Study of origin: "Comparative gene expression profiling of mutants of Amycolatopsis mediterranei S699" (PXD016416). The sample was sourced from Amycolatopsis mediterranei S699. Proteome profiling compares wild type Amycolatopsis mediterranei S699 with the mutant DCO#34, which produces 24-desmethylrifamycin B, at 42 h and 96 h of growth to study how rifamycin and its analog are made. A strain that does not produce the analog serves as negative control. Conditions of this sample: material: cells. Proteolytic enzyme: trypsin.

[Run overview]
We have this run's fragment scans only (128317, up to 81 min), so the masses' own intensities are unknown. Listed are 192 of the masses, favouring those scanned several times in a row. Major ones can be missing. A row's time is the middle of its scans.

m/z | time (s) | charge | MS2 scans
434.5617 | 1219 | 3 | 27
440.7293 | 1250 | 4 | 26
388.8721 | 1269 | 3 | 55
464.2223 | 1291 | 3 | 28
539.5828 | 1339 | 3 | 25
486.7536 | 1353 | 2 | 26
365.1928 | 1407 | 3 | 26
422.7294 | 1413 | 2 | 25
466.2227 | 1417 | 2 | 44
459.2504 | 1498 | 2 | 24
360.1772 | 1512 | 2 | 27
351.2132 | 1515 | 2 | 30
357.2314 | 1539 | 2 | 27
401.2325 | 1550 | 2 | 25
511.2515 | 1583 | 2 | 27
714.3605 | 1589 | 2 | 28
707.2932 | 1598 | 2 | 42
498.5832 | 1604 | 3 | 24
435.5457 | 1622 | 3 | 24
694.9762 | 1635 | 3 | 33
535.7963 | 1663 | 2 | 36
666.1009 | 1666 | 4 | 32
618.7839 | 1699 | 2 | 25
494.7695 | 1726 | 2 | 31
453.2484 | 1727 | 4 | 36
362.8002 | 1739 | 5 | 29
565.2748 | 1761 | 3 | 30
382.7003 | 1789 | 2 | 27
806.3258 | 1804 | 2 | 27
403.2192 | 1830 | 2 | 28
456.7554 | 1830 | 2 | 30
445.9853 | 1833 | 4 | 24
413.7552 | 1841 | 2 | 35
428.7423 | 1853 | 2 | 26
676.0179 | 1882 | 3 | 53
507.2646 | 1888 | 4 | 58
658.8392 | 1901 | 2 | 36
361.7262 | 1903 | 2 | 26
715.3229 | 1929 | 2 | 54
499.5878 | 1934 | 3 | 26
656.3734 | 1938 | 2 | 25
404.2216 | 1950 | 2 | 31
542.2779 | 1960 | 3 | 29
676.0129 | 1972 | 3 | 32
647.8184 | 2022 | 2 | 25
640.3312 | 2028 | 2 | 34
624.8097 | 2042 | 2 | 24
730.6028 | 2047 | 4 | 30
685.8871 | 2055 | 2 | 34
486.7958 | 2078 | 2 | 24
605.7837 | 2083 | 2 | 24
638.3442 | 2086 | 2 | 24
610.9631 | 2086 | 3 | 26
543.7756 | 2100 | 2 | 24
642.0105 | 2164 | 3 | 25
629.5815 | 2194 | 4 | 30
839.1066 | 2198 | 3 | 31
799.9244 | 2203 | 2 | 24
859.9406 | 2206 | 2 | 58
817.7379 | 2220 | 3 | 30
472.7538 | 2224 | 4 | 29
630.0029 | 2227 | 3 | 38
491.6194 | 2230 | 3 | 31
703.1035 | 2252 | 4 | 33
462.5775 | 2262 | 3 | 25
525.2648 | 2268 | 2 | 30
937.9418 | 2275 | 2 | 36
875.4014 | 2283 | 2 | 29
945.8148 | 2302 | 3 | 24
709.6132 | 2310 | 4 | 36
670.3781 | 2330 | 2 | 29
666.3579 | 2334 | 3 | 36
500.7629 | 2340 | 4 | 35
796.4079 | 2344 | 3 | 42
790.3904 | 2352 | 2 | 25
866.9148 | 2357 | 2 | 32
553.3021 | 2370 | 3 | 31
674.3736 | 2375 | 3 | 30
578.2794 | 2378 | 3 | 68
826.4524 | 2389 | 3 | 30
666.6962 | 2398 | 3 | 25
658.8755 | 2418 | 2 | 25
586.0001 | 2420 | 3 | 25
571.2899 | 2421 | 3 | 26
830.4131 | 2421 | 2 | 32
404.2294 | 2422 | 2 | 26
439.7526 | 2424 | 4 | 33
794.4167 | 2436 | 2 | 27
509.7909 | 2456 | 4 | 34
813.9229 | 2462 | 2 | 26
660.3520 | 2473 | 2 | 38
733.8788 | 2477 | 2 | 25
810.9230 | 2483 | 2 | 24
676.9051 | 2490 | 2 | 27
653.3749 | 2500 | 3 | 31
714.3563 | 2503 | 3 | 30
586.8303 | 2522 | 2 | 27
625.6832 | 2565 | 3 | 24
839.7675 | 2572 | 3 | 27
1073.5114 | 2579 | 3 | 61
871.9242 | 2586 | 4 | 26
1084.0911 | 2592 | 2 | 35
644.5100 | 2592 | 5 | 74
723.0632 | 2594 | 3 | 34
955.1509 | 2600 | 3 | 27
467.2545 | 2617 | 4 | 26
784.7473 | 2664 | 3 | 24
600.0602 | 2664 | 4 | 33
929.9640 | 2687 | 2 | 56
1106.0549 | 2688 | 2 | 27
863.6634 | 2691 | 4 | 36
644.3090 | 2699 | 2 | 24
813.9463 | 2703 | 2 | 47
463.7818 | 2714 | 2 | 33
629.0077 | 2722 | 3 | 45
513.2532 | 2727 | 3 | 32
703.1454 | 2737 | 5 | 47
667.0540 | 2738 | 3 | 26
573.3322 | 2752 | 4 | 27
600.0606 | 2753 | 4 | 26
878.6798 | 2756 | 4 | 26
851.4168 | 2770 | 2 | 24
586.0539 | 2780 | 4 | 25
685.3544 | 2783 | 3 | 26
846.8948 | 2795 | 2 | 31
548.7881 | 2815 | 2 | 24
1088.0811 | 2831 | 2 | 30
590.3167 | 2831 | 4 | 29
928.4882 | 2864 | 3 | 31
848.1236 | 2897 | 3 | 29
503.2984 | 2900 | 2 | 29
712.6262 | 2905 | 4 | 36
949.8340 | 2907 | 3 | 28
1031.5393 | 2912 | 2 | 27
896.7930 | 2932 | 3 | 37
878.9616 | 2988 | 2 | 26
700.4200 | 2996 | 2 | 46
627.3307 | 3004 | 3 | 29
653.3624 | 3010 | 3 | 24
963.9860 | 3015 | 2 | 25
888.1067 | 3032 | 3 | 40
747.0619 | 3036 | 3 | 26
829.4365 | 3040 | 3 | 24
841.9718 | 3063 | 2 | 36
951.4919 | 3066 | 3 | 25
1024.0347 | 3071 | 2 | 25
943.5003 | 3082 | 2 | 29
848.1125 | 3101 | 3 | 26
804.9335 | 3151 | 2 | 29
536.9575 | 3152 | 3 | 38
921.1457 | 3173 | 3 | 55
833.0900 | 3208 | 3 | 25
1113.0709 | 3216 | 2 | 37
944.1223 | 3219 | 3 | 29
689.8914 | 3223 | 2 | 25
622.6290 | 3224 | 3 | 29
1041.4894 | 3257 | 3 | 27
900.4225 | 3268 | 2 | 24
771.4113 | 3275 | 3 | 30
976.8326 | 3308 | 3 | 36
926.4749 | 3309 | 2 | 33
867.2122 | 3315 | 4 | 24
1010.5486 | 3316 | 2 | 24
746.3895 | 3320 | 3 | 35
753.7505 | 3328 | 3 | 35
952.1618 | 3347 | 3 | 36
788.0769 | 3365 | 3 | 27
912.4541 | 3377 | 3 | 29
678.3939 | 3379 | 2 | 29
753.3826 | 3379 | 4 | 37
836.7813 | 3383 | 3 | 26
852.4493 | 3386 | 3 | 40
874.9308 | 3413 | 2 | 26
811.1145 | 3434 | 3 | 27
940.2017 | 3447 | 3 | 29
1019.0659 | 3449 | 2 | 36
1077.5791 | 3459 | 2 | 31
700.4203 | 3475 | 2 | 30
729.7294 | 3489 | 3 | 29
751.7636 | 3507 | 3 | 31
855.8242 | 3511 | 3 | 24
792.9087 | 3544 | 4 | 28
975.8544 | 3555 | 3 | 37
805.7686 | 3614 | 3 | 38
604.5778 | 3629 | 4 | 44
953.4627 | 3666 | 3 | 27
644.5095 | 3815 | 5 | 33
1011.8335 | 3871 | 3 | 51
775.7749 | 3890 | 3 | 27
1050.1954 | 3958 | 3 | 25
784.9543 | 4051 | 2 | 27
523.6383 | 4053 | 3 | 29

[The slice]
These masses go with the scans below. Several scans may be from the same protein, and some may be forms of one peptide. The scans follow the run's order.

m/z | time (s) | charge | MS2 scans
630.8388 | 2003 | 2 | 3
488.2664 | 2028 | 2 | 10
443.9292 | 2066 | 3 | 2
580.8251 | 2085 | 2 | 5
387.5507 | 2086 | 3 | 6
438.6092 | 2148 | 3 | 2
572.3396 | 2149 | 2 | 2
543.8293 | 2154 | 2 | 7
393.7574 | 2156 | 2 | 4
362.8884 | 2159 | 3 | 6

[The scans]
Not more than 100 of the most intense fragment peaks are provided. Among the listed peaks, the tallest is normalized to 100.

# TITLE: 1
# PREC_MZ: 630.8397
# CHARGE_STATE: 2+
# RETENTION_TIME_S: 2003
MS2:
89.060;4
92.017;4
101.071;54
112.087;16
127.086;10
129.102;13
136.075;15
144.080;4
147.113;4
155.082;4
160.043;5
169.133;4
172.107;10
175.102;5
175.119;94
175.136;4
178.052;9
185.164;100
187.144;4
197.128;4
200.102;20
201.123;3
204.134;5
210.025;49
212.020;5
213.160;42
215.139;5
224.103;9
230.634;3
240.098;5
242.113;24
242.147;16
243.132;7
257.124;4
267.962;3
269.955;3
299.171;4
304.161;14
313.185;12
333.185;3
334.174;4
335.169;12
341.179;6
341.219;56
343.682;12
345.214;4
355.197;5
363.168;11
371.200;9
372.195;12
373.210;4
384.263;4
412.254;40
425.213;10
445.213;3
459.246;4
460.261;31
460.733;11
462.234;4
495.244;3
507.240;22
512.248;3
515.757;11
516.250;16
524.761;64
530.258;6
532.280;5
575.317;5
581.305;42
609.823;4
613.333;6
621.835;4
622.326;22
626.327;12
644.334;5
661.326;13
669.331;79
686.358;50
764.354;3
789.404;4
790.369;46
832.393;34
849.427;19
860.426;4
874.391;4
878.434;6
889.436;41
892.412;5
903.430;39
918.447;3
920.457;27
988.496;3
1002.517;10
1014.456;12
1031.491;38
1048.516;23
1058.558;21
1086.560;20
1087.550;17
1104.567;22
Peptide call: VIQAYPERER (confidence 0.99)
Protein: Large ribosomal subunit protein uL24 (rplX, A0A9R0U661)
Peak identities:
mz,ion
175.119,y1
304.161,y2
460.261,y3
686.358,y5
343.682,y5^2
849.427,y6
425.213,y6^2
920.457,y7
460.733,y7^2
1048.516,y8
524.761,y8^2
581.305,y9^2
213.160,b2
341.219,b3
412.254,b4
575.317,b5
1086.560,b9
669.331,y5-NH3
335.169,y5-NH3^2
832.393,y6-NH3
903.430,y7-NH3
1031.491,y8-NH3
515.757,y8-H2O^2
516.250,y8-NH3^2
185.164,a2
384.263,a4
1058.558,a9
621.835,parent-H2O^2
622.326,parent-NH3^2
172.107,internal QA-CO
200.102,internal QA
242.147,internal IQ
313.185,internal IQA
363.168,internal QAY
512.248,internal PERE
101.071,immonium Q
112.087,immonium R-NH3
136.075,immonium Y

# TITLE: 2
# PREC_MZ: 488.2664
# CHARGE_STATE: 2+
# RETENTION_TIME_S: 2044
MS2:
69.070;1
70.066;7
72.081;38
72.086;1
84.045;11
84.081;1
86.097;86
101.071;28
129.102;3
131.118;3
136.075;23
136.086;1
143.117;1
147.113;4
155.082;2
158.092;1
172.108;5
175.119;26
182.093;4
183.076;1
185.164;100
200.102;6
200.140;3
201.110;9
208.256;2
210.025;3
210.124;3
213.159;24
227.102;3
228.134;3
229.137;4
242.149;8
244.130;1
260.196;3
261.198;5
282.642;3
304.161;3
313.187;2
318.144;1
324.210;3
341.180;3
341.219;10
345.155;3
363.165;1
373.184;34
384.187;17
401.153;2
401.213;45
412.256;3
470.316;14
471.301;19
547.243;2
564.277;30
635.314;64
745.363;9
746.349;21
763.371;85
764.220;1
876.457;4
Relative to scan 1, this peptide measures about 285.15 Da lighter. Shared peaks include that scan's b2, b3, b4, y1 and y2. Shifted by that mass, divided by the ion's charge: scan 1's y5 to 401.213 (y3 here), y6 to 564.277 (y4 here), y6^2 to 282.642 (y4^2 here), y7 to 635.314 (y5 here), y8 to 763.371 (y6 here).
Peptide call: VIQAYPER (confidence 0.99)
Protein: Large ribosomal subunit protein uL24 (rplX, A0A9R0U661)
Peak identities:
mz,ion
175.119,y1
304.161,y2
401.213,y3
564.277,y4
282.642,y4^2
635.314,y5
763.371,y6
876.457,y7
213.159,b2
341.219,b3
412.256,b4
158.092,y1-NH3
384.187,y3-NH3
745.363,y6-H2O
746.349,y6-NH3
373.184,y6-H2O^2
185.164,a2
172.108,internal QA-CO
200.102,internal QA
227.102,internal PE
242.149,internal IQ
313.187,internal IQA
363.165,internal QAY
70.066,immonium P
72.081,immonium V
84.045,immonium E-H2O
86.097,immonium L/I
101.071,immonium Q
136.075,immonium Y

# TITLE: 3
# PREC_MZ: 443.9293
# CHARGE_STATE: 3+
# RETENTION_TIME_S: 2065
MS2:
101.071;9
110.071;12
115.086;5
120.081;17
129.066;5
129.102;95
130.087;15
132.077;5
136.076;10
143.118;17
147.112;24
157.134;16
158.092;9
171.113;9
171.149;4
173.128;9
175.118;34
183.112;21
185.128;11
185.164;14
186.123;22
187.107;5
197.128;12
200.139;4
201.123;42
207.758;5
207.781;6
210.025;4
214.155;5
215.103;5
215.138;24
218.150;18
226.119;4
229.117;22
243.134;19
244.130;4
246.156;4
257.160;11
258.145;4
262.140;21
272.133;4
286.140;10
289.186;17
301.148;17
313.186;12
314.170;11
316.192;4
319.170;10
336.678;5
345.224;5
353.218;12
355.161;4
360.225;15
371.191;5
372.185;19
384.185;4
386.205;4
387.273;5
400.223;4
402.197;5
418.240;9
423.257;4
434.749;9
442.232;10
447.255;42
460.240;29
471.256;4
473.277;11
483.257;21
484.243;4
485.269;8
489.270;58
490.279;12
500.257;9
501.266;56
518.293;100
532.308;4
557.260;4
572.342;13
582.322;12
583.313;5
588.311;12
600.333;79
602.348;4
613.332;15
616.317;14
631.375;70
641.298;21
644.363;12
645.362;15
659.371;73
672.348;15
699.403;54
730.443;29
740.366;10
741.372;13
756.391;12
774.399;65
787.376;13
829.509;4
Peptide call: KGDTVVVIAGKDK (confidence 0.99)
Protein: Large ribosomal subunit protein uL24 (rplX, A0A9R0U661)
Peak identities:
mz,ion
147.112,y1
262.140,y2
447.255,y4
518.293,y5
631.375,y6
316.192,y6^2
730.443,y7
829.509,y8
186.123,b2
301.148,b3
402.197,b4
501.266,b5
600.333,b6
699.403,b7
129.102,y1-H2O
130.087,y1-NH3
244.130,y2-H2O
187.107,y3-NH3^2
384.185,b4-H2O
483.257,b5-H2O
484.243,b5-NH3
582.322,b6-H2O
583.313,b6-NH3
572.342,a6
257.160,internal AGK
372.185,internal AGKD

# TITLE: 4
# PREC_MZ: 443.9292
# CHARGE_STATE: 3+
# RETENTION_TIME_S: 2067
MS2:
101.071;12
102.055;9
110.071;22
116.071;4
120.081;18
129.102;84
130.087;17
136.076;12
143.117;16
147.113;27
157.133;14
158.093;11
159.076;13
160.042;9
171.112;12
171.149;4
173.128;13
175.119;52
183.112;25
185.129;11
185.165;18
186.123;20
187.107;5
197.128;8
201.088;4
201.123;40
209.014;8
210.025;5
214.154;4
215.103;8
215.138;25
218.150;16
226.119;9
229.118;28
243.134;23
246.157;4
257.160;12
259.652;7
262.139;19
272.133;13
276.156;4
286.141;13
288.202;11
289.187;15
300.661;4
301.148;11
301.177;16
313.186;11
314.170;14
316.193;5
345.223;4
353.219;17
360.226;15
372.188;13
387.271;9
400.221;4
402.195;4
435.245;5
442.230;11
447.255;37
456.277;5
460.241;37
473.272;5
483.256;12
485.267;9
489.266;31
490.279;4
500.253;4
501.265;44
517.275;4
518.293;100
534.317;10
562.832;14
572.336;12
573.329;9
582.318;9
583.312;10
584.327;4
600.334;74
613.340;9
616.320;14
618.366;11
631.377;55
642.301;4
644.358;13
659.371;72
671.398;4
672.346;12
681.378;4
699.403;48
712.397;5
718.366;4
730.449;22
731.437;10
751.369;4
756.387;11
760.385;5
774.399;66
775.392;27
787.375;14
Same precursor as scan 3 and at about the same time. Recurring here: scan 3's b7, y1, y2, y4, y5, y6, y6^2 and y7.
Peptide call: KGDTVVVIAGKDK (confidence 0.99)
Protein: Large ribosomal subunit protein uL24 (rplX, A0A9R0U661)
Peak identities:
mz,ion
147.113,y1
262.139,y2
447.255,y4
518.293,y5
259.652,y5^2
631.377,y6
316.193,y6^2
730.449,y7
186.123,b2
301.148,b3
402.195,b4
501.265,b5
600.334,b6
699.403,b7
129.102,y1-H2O
130.087,y1-NH3
187.107,y3-NH3^2
456.277,y9-NH3^2
483.256,b5-H2O
582.318,b6-H2O
583.312,b6-NH3
473.272,a5
572.336,a6
257.160,internal AGK
372.188,internal AGKD

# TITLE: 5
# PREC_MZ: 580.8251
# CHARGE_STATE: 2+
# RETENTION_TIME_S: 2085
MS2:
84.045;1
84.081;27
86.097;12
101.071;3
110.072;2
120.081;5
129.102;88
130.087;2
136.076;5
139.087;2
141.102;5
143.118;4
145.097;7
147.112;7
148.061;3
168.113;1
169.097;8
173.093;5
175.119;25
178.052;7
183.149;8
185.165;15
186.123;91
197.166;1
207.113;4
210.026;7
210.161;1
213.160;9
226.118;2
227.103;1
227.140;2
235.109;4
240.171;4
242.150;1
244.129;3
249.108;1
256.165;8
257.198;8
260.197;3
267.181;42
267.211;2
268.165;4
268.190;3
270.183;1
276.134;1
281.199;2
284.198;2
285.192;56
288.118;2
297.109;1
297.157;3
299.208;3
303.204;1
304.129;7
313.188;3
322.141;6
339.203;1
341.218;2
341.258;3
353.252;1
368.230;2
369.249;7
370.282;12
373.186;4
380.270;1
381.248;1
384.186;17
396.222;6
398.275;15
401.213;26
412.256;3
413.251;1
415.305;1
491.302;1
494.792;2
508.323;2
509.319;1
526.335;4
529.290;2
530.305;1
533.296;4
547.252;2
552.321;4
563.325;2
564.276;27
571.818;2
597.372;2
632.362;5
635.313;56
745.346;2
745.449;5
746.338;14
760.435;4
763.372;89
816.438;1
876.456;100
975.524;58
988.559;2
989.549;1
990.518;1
Compared with scan 2, this peptide measures about 185.12 Da heavier. The peaks in common include that scan's y1, y3, y4, y5, y6 and y7. Moved by the same mass: that scan's b2 to 398.275 (b4 here), b3 to 526.335 (b5 here), b4 to 597.372 (b6 here).
Peptide call: GKVIQAYPER (confidence 0.99)
Protein: Large ribosomal subunit protein uL24 (rplX, A0A9R0U661)
Peak identities:
mz,ion
175.119,y1
401.213,y3
564.276,y4
635.313,y5
763.372,y6
876.456,y7
975.524,y8
186.123,b2
285.192,b3
398.275,b4
526.335,b5
597.372,b6
760.435,b7
384.186,y3-NH3
547.252,y4-NH3
373.186,y6-H2O^2
168.113,b2-H2O
169.097,b2-NH3
267.181,b3-H2O
268.165,b3-NH3
381.248,b4-NH3
508.323,b5-H2O
257.198,a3
370.282,a4
571.818,parent-H2O^2
185.165,internal VI-CO
207.113,internal AY-CO
213.160,internal VI
227.103,internal PE
235.109,internal AY
242.150,internal IQ
313.188,internal IQA
341.218,internal VIQ
412.256,internal VIQA
84.045,immonium E-H2O
84.081,immonium K-NH3
86.097,immonium L/I
101.071,immonium Q
136.076,immonium Y

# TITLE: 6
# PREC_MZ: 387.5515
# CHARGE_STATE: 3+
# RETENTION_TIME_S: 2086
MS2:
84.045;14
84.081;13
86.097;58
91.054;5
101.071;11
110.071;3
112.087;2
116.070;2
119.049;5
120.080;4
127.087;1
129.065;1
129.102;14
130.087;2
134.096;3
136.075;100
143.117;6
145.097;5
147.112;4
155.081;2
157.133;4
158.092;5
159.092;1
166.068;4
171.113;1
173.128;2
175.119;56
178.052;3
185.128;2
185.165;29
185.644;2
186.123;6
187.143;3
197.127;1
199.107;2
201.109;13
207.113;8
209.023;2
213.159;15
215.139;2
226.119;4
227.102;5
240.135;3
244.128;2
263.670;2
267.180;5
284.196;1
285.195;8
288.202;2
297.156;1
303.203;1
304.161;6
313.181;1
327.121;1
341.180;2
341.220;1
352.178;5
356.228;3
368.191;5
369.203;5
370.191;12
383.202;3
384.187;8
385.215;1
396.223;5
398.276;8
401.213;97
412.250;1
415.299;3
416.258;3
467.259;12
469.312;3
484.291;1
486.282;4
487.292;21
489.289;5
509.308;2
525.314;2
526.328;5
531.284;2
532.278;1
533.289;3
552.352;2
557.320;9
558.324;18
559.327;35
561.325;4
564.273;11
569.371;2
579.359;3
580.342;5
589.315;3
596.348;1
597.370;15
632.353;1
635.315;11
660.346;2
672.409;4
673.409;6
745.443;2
Same neutral mass as scan 5, in a different charge state and at about the same time. Shared peaks include scan 5's b3, b4, b5, b6, y1, y3, y4 and y5.
Peptide call: GKVIQAYPER (confidence 0.99)
Protein: Large ribosomal subunit protein uL24 (rplX, A0A9R0U661)
Peak identities:
mz,ion
175.119,y1
304.161,y2
401.213,y3
201.109,y3^2
564.273,y4
635.315,y5
186.123,b2
285.195,b3
398.276,b4
526.328,b5
263.670,b5^2
597.370,b6
158.092,y1-NH3
383.202,y3-H2O
384.187,y3-NH3
267.180,b3-H2O
134.096,b3-H2O^2
509.308,b5-NH3
579.359,b6-H2O
580.342,b6-NH3
569.371,a6
185.165,internal VI-CO
199.107,internal PE-CO
213.159,internal VI
227.102,internal PE
341.220,internal VIQ
469.312,internal KVIQ
84.045,immonium E-H2O
84.081,immonium K-NH3
86.097,immonium L/I
101.071,immonium Q
112.087,immonium R-NH3
136.075,immonium Y

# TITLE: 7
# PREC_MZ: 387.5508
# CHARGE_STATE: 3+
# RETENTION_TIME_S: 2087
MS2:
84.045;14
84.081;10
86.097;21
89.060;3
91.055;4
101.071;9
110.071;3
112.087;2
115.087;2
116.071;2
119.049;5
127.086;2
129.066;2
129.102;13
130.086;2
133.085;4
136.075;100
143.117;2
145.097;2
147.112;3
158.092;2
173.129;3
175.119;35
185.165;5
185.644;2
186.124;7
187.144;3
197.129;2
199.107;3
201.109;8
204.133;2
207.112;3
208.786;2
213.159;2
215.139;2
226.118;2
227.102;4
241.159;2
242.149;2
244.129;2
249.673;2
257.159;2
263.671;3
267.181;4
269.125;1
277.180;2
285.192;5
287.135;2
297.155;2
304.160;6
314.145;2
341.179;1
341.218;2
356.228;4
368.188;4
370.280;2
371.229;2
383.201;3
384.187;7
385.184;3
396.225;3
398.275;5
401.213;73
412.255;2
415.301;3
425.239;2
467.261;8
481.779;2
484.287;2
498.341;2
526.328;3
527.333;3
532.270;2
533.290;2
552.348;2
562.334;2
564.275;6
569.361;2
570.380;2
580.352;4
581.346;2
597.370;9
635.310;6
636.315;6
Same precursor as scan 6 and at about the same time. Recurring here: scan 6's b5^2, b6, y1, y2, y3, y3^2, y4 and y5.
Peptide call: GKVIQAYPER (confidence 0.99)
Protein: Large ribosomal subunit protein uL24 (rplX, A0A9R0U661)
Peak identities:
mz,ion
175.119,y1
304.160,y2
401.213,y3
201.109,y3^2
564.275,y4
635.310,y5
186.124,b2
285.192,b3
398.275,b4
526.328,b5
263.671,b5^2
597.370,b6
158.092,y1-NH3
287.135,y2-NH3
383.201,y3-H2O
384.187,y3-NH3
267.181,b3-H2O
370.280,a4
498.341,a5
185.165,internal VI-CO
199.107,internal PE-CO
213.159,internal VI
227.102,internal PE
242.149,internal IQ
341.218,internal VIQ
412.255,internal VIQA
84.045,immonium E-H2O
84.081,immonium K-NH3
86.097,immonium L/I
101.071,immonium Q
112.087,immonium R-NH3
136.075,immonium Y

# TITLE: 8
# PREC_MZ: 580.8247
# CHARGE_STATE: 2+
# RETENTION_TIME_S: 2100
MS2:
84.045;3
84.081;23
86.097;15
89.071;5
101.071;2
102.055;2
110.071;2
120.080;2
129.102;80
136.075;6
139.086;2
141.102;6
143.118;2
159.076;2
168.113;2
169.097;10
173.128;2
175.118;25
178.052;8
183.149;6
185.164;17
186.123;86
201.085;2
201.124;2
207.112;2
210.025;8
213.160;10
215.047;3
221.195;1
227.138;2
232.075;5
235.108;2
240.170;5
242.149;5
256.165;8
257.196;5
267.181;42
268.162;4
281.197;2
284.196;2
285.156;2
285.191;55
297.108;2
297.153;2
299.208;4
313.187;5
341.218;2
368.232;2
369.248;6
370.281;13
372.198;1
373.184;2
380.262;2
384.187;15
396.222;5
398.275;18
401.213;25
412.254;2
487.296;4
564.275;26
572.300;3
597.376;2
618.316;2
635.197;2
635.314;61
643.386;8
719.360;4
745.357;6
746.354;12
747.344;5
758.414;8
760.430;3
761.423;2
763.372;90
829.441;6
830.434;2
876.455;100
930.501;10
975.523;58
The same precursor as scan 5 and at about the same time. Shared peaks include scan 5's b7, y1, y3, y4, y5, y6, y7 and y8.
Peptide call: GKVIQAYPER (confidence 0.99)
Protein: Large ribosomal subunit protein uL24 (rplX, A0A9R0U661)
Peak identities:
mz,ion
175.118,y1
401.213,y3
564.275,y4
635.314,y5
763.372,y6
876.455,y7
975.523,y8
186.123,b2
285.191,b3
398.275,b4
597.376,b6
760.430,b7
384.187,y3-NH3
745.357,y6-H2O
373.184,y6-H2O^2
168.113,b2-H2O
169.097,b2-NH3
267.181,b3-H2O
268.162,b3-NH3
380.262,b4-H2O
257.196,a3
370.281,a4
185.164,internal VI-CO
207.112,internal AY-CO
213.160,internal VI
235.108,internal AY
242.149,internal IQ
313.187,internal IQA
341.218,internal VIQ
412.254,internal VIQA
84.045,immonium E-H2O
84.081,immonium K-NH3
86.097,immonium L/I
101.071,immonium Q
102.055,immonium E
136.075,immonium Y

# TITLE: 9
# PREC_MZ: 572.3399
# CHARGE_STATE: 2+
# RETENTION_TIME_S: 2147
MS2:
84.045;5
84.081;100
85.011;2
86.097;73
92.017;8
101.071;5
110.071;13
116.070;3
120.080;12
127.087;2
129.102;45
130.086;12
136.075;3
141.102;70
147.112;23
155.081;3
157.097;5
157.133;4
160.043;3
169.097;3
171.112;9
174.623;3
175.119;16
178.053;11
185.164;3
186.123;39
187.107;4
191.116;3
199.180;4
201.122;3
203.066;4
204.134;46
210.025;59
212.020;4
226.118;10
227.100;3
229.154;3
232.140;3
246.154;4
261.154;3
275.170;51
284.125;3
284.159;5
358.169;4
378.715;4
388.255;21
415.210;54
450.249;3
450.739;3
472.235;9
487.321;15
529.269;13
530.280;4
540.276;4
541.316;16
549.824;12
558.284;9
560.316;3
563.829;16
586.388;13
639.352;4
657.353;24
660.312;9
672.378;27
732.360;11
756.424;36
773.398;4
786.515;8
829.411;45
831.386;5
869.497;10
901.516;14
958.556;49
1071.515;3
Peptide call: [+57.0215]-KGDTVVVIAGK (confidence 0.45) or K[+57.0215]GDTVVVIAGK (confidence 0.25) or something unlisted (confidence 0.30)
Protein: Large ribosomal subunit protein uL24 (rplX, A0A9R0U661), if the peptide is right
Peak identities (top candidate):
mz,ion
147.112,y1
204.134,y2
275.170,y3
388.255,y4
487.321,y5
586.388,y6
786.515,y8
958.556,y10
186.123,b1
358.169,b3
558.284,b5
657.353,b6
756.424,b7
378.715,b7^2
869.497,b8
129.102,y1-H2O
130.086,y1-NH3
187.107,y2-NH3
226.118,b2-NH3
540.276,b5-H2O
639.352,b6-H2O
563.829,parent-NH3^2
201.122,internal TV
84.081,immonium K-NH3
86.097,immonium L/I

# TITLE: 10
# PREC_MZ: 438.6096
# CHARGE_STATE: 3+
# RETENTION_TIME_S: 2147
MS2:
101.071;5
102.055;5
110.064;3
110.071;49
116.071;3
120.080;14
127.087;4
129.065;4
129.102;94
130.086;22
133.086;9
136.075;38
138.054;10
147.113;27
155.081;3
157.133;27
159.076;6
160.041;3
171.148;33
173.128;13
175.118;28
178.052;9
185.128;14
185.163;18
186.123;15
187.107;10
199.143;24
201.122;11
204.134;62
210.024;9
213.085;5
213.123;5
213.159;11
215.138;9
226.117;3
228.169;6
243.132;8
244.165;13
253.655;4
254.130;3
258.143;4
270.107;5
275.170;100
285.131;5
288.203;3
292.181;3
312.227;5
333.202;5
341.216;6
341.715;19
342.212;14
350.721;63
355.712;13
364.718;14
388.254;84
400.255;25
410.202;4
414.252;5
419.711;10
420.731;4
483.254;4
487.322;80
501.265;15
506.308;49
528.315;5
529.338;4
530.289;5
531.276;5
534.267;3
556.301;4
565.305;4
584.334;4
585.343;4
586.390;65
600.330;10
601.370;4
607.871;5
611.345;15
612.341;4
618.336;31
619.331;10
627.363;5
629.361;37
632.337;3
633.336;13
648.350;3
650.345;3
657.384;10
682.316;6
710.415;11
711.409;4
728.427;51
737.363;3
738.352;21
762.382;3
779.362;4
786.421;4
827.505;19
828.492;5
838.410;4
Peptide call: VKKGDTVVVIAGK (confidence 0.99)
Protein: Large ribosomal subunit protein uL24 (rplX, A0A9R0U661)
Peak identities:
mz,ion
147.113,y1
204.134,y2
275.170,y3
388.254,y4
487.322,y5
244.165,y5^2
586.390,y6
607.871,y12^2
228.169,b2
528.315,b5
629.361,b6
728.427,b7
364.718,b7^2
414.252,b8^2
129.102,y1-H2O
130.086,y1-NH3
186.123,y2-H2O
187.107,y2-NH3
258.143,y3-NH3
611.345,b6-H2O
710.415,b7-H2O
355.712,b7-H2O^2
101.071,internal AG-CO
129.065,internal AG
157.133,internal IA-CO
171.148,internal VV-CO
173.128,internal TV-CO
185.128,internal IA
185.163,internal VI-CO
199.143,internal VV
201.122,internal TV
213.159,internal VI
312.227,internal VVI
341.216,internal VIAG

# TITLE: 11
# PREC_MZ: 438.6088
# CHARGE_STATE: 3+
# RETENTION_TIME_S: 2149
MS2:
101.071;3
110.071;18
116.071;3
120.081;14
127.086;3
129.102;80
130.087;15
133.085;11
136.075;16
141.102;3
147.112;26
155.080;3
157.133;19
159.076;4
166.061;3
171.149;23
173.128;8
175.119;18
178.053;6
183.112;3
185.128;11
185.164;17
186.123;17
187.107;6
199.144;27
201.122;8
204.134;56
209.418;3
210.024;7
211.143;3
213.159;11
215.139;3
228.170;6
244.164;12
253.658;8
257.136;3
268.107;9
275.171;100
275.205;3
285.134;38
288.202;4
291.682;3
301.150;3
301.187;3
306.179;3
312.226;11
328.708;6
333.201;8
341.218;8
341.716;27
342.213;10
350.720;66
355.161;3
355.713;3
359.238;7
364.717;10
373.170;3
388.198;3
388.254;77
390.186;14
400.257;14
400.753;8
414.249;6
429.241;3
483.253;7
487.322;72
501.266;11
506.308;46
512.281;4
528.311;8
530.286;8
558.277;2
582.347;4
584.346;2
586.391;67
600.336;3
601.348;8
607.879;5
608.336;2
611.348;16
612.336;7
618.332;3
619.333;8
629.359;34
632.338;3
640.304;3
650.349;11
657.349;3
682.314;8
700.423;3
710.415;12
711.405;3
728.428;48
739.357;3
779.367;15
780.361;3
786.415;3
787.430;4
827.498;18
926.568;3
Same precursor as scan 10 and at about the same time. Shared peaks include scan 10's y1, y2, y3, y4, y5, y5^2, y6 and y12^2.
Peptide call: VKKGDTVVVIAGK (confidence 0.99)
Protein: Large ribosomal subunit protein uL24 (rplX, A0A9R0U661)
Peak identities:
mz,ion
147.112,y1
204.134,y2
275.171,y3
388.254,y4
487.322,y5
244.164,y5^2
586.391,y6
607.879,y12^2
228.170,b2
528.311,b5
629.359,b6
728.428,b7
364.717,b7^2
827.498,b8
414.249,b8^2
926.568,b9
129.102,y1-H2O
130.087,y1-NH3
186.123,y2-H2O
187.107,y2-NH3
211.143,b2-NH3
611.348,b6-H2O
612.336,b6-NH3
306.179,b6-H2O^2
710.415,b7-H2O
711.405,b7-NH3
355.713,b7-H2O^2
157.133,internal IA-CO
171.149,internal VV-CO
173.128,internal TV-CO
183.112,internal TV-H2O
185.128,internal IA
185.164,internal VI-CO
199.144,internal VV
201.122,internal TV
213.159,internal VI
301.150,internal KGD
312.226,internal VVI
341.218,internal VIAG
373.170,internal GDTV
429.241,internal KKGD

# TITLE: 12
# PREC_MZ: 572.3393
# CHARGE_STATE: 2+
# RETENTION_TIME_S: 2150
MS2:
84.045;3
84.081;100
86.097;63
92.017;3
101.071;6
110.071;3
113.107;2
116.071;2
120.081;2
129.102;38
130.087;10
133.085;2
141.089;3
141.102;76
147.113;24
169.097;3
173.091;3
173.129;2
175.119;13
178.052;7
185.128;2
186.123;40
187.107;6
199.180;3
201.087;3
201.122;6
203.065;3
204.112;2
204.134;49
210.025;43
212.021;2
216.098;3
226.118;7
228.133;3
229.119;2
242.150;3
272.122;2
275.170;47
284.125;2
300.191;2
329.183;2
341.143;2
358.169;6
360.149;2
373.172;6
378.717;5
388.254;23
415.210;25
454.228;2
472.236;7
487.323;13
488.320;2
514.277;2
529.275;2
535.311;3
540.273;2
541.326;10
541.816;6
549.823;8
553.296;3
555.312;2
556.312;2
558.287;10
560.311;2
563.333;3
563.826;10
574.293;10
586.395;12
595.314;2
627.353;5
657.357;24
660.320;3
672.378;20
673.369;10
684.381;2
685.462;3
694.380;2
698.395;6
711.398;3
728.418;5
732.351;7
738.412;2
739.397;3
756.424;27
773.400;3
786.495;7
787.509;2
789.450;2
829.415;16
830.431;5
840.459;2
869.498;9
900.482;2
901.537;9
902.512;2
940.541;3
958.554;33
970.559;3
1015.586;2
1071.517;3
Peptide call: [+57.0215]-KGDTVVVIAGK (confidence 0.45) or K[+57.0215]GDTVVVIAGK (confidence 0.30) or something unlisted (confidence 0.25)
Protein: Large ribosomal subunit protein uL24 (rplX, A0A9R0U661), if the peptide is right
Peak identities (top candidate):
mz,ion
147.113,y1
204.134,y2
275.170,y3
388.254,y4
487.323,y5
586.395,y6
685.462,y7
786.495,y8
901.537,y9
958.554,y10
186.123,b1
358.169,b3
558.287,b5
657.357,b6
329.183,b6^2
756.424,b7
378.717,b7^2
869.498,b8
940.541,b9
129.102,y1-H2O
130.087,y1-NH3
187.107,y2-NH3
226.118,b2-NH3
341.143,b3-NH3
540.273,b5-H2O
738.412,b7-H2O
739.397,b7-NH3
563.333,parent-H2O^2
563.826,parent-NH3^2
173.129,internal TV-CO
185.128,internal IA
201.122,internal TV
242.150,internal IAG
300.191,internal TVV
373.172,internal GDTV
84.081,immonium K-NH3
86.097,immonium L/I

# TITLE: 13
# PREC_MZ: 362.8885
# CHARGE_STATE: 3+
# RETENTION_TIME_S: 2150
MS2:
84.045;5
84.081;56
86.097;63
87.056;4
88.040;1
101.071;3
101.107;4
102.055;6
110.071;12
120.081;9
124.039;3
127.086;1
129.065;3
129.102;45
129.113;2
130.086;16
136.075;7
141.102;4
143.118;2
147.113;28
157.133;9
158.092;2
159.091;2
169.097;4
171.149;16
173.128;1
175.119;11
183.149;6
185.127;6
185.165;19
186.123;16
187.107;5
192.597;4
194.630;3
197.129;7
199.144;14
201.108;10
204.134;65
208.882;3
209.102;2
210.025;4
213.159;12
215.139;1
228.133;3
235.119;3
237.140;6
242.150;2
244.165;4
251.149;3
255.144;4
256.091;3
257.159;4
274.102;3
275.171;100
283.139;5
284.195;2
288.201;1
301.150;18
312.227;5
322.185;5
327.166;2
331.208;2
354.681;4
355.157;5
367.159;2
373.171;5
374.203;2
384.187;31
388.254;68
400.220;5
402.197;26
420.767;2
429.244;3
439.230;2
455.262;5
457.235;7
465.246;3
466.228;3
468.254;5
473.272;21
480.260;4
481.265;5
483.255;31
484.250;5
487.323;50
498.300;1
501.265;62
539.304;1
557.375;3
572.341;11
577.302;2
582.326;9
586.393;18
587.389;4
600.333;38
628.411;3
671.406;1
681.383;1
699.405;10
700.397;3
Relative to scan 11, the neutral mass is about 227.16 Da lighter. Recurring here: scan 11's y1, y2, y3, y4, y5, y5^2 and y6. Moved by the same mass: that scan's b5 to 301.150 (b3 here), b6 to 402.197 (b4 here), b7 to 501.265 (b5 here), b8 to 600.333 (b6 here), b9 to 699.405 (b7 here).
Peptide call: KGDTVVVIAGK (confidence 0.99)
Protein: Large ribosomal subunit protein uL24 (rplX, A0A9R0U661)
Peak identities:
mz,ion
147.113,y1
204.134,y2
275.171,y3
388.254,y4
194.630,y4^2
487.323,y5
244.165,y5^2
586.393,y6
186.123,b2
301.150,b3
402.197,b4
501.265,b5
600.333,b6
699.405,b7
129.102,y1-H2O
130.086,y1-NH3
187.107,y2-NH3
257.159,y3-H2O
169.097,b2-NH3
283.139,b3-H2O
384.187,b4-H2O
192.597,b4-H2O^2
483.255,b5-H2O
582.326,b6-H2O
101.107,a1
374.203,a4
473.272,a5
572.341,a6
671.406,a7
101.071,internal AG-CO
129.065,internal AG
157.133,internal IA-CO
171.149,internal VV-CO
185.127,internal IA
185.165,internal VI-CO
199.144,internal VV
213.159,internal VI
242.150,internal IAG
256.091,internal GDT-H2O
274.102,internal GDT
284.195,internal VIA
312.227,internal VVI
373.171,internal GDTV
84.081,immonium K-NH3
86.097,immonium L/I
88.040,immonium D

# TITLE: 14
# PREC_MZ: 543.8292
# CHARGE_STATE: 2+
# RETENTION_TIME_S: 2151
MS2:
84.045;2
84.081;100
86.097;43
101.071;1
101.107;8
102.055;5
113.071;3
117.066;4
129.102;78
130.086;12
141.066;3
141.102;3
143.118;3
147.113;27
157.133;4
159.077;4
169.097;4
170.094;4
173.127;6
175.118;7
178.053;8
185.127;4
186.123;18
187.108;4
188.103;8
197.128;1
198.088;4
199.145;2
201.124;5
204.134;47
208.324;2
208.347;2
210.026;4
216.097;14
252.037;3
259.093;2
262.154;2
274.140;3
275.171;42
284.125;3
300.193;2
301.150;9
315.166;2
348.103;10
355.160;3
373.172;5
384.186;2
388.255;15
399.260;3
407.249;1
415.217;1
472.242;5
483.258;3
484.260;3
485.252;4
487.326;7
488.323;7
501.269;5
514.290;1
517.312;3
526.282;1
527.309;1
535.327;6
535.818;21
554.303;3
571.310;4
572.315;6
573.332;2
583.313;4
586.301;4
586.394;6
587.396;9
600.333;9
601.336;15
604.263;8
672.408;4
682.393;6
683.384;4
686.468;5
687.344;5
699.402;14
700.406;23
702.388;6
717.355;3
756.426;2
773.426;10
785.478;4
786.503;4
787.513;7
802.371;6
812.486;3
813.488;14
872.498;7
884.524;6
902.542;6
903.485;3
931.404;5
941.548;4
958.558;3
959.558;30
Same neutral mass as scan 13, at another charge and at about the same time. Shared peaks include that scan's b6, b7, y1, y2, y3, y4, y5 and y6.
Peptide call: KGDTVVVIAGK (confidence 0.99)
Protein: Large ribosomal subunit protein uL24 (rplX, A0A9R0U661)
Peak identities:
mz,ion
147.113,y1
204.134,y2
275.171,y3
388.255,y4
487.326,y5
586.394,y6
786.503,y8
958.558,y10
186.123,b2
301.150,b3
501.269,b5
600.333,b6
699.402,b7
812.486,b8
129.102,y1-H2O
130.086,y1-NH3
187.108,y2-NH3
169.097,b2-NH3
284.125,b3-NH3
384.186,b4-H2O
483.258,b5-H2O
583.313,b6-NH3
101.107,a1
300.193,internal TVV
373.172,internal GDTV
399.260,internal TVVV
415.217,internal DTVV
84.081,immonium K-NH3
86.097,immonium L/I

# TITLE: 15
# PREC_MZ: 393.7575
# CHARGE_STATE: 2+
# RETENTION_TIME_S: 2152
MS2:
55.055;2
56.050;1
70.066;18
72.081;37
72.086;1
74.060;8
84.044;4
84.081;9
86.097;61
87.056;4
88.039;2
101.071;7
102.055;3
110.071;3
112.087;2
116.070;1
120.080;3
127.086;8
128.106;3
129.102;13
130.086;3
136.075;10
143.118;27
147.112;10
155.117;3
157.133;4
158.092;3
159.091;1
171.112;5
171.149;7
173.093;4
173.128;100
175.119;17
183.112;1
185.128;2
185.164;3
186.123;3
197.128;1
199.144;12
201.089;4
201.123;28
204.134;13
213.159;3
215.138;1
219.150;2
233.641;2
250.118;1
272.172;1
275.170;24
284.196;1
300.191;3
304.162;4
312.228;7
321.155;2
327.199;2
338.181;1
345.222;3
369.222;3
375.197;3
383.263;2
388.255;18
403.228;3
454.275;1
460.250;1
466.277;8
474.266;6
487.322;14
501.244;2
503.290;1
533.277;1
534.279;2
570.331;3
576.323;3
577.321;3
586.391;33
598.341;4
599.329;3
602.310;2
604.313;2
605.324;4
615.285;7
Compared with scan 13, the neutral mass is about 300.14 Da lighter. Shared peaks include scan 13's y1, y2, y3, y4, y5 and y6. Moved by the same mass: that scan's b5 to 201.123 (b2 here), b6 to 300.191 (b3 here).
Peptide call: TVVVIAGK (confidence 0.99)
Protein: Large ribosomal subunit protein uL24 (rplX, A0A9R0U661)
Peak identities:
mz,ion
147.112,y1
204.134,y2
275.170,y3
388.255,y4
487.322,y5
586.391,y6
201.123,b2
300.191,b3
129.102,y1-H2O
130.086,y1-NH3
186.123,y2-H2O
183.112,b2-H2O
74.060,a1
173.128,a2
157.133,internal IA-CO
171.149,internal VV-CO
185.128,internal IA
185.164,internal VI-CO
199.144,internal VV
213.159,internal VI
284.196,internal VIA
312.228,internal VVI
383.263,internal VVIA
72.081,immonium V
84.081,immonium K-NH3
86.097,immonium L/I

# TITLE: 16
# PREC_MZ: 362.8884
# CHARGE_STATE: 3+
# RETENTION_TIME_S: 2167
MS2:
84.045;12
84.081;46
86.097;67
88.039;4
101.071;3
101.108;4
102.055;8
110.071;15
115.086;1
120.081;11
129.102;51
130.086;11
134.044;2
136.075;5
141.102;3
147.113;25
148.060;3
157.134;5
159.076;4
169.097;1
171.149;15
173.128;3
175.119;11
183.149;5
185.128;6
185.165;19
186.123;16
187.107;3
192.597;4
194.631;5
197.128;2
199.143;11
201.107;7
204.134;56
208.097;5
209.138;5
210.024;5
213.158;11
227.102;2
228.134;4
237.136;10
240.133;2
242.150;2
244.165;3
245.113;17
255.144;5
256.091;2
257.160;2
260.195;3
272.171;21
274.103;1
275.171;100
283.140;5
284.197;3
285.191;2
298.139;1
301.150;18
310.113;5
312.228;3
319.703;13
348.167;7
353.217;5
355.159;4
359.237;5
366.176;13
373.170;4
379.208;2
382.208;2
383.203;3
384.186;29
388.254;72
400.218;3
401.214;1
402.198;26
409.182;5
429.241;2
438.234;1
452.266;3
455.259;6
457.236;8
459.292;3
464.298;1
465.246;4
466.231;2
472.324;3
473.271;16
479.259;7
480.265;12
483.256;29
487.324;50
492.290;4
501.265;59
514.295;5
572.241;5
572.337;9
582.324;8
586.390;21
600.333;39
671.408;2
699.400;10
Same precursor as scan 13 and at about the same time. Recurring here: that scan's y1, y2, y3, y4, y4^2, y5, y5^2 and y6.
Peptide call: KGDTVVVIAGK (confidence 0.99)
Protein: Large ribosomal subunit protein uL24 (rplX, A0A9R0U661)
Peak identities:
mz,ion
147.113,y1
204.134,y2
275.171,y3
388.254,y4
194.631,y4^2
487.324,y5
244.165,y5^2
586.390,y6
186.123,b2
301.150,b3
402.198,b4
501.265,b5
600.333,b6
699.400,b7
129.102,y1-H2O
130.086,y1-NH3
187.107,y2-NH3
257.160,y3-H2O
169.097,b2-NH3
283.140,b3-H2O
384.186,b4-H2O
192.597,b4-H2O^2
483.256,b5-H2O
582.324,b6-H2O
101.108,a1
473.271,a5
572.337,a6
671.408,a7
157.134,internal IA-CO
171.149,internal VV-CO
185.128,internal IA
185.165,internal VI-CO
199.143,internal VV
213.158,internal VI
242.150,internal IAG
256.091,internal GDT-H2O
274.103,internal GDT
284.197,internal VIA
312.228,internal VVI
373.170,internal GDTV
84.081,immonium K-NH3
86.097,immonium L/I
88.039,immonium D

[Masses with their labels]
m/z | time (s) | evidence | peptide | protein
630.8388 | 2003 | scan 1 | VIQAYPERER | rplX
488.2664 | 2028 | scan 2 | VIQAYPER | rplX
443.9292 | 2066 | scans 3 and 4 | KGDTVVVIAGKDK | rplX
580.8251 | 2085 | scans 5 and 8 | GKVIQAYPER | rplX
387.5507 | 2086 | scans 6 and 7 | GKVIQAYPER | rplX
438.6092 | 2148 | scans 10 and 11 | VKKGDTVVVIAGK | rplX
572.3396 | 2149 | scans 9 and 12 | [+57.0215]-KGDTVVVIAGK (only a guess) | rplX, if the peptide is right
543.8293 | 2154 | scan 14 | KGDTVVVIAGK | rplX
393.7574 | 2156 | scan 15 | TVVVIAGK | rplX
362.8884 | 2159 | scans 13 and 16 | KGDTVVVIAGK | rplX

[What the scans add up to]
- Scans 1, 2, 3, 4, 5, 6, 7, 8, 10, 11, 13, 14, 15 and 16: 7 peptides of Large ribosomal subunit protein uL24 (rplX, A0A9R0U661). These scans cover residues 3-17 and 21-32 of its 104 residues. Scans 9 and 12 may belong here too.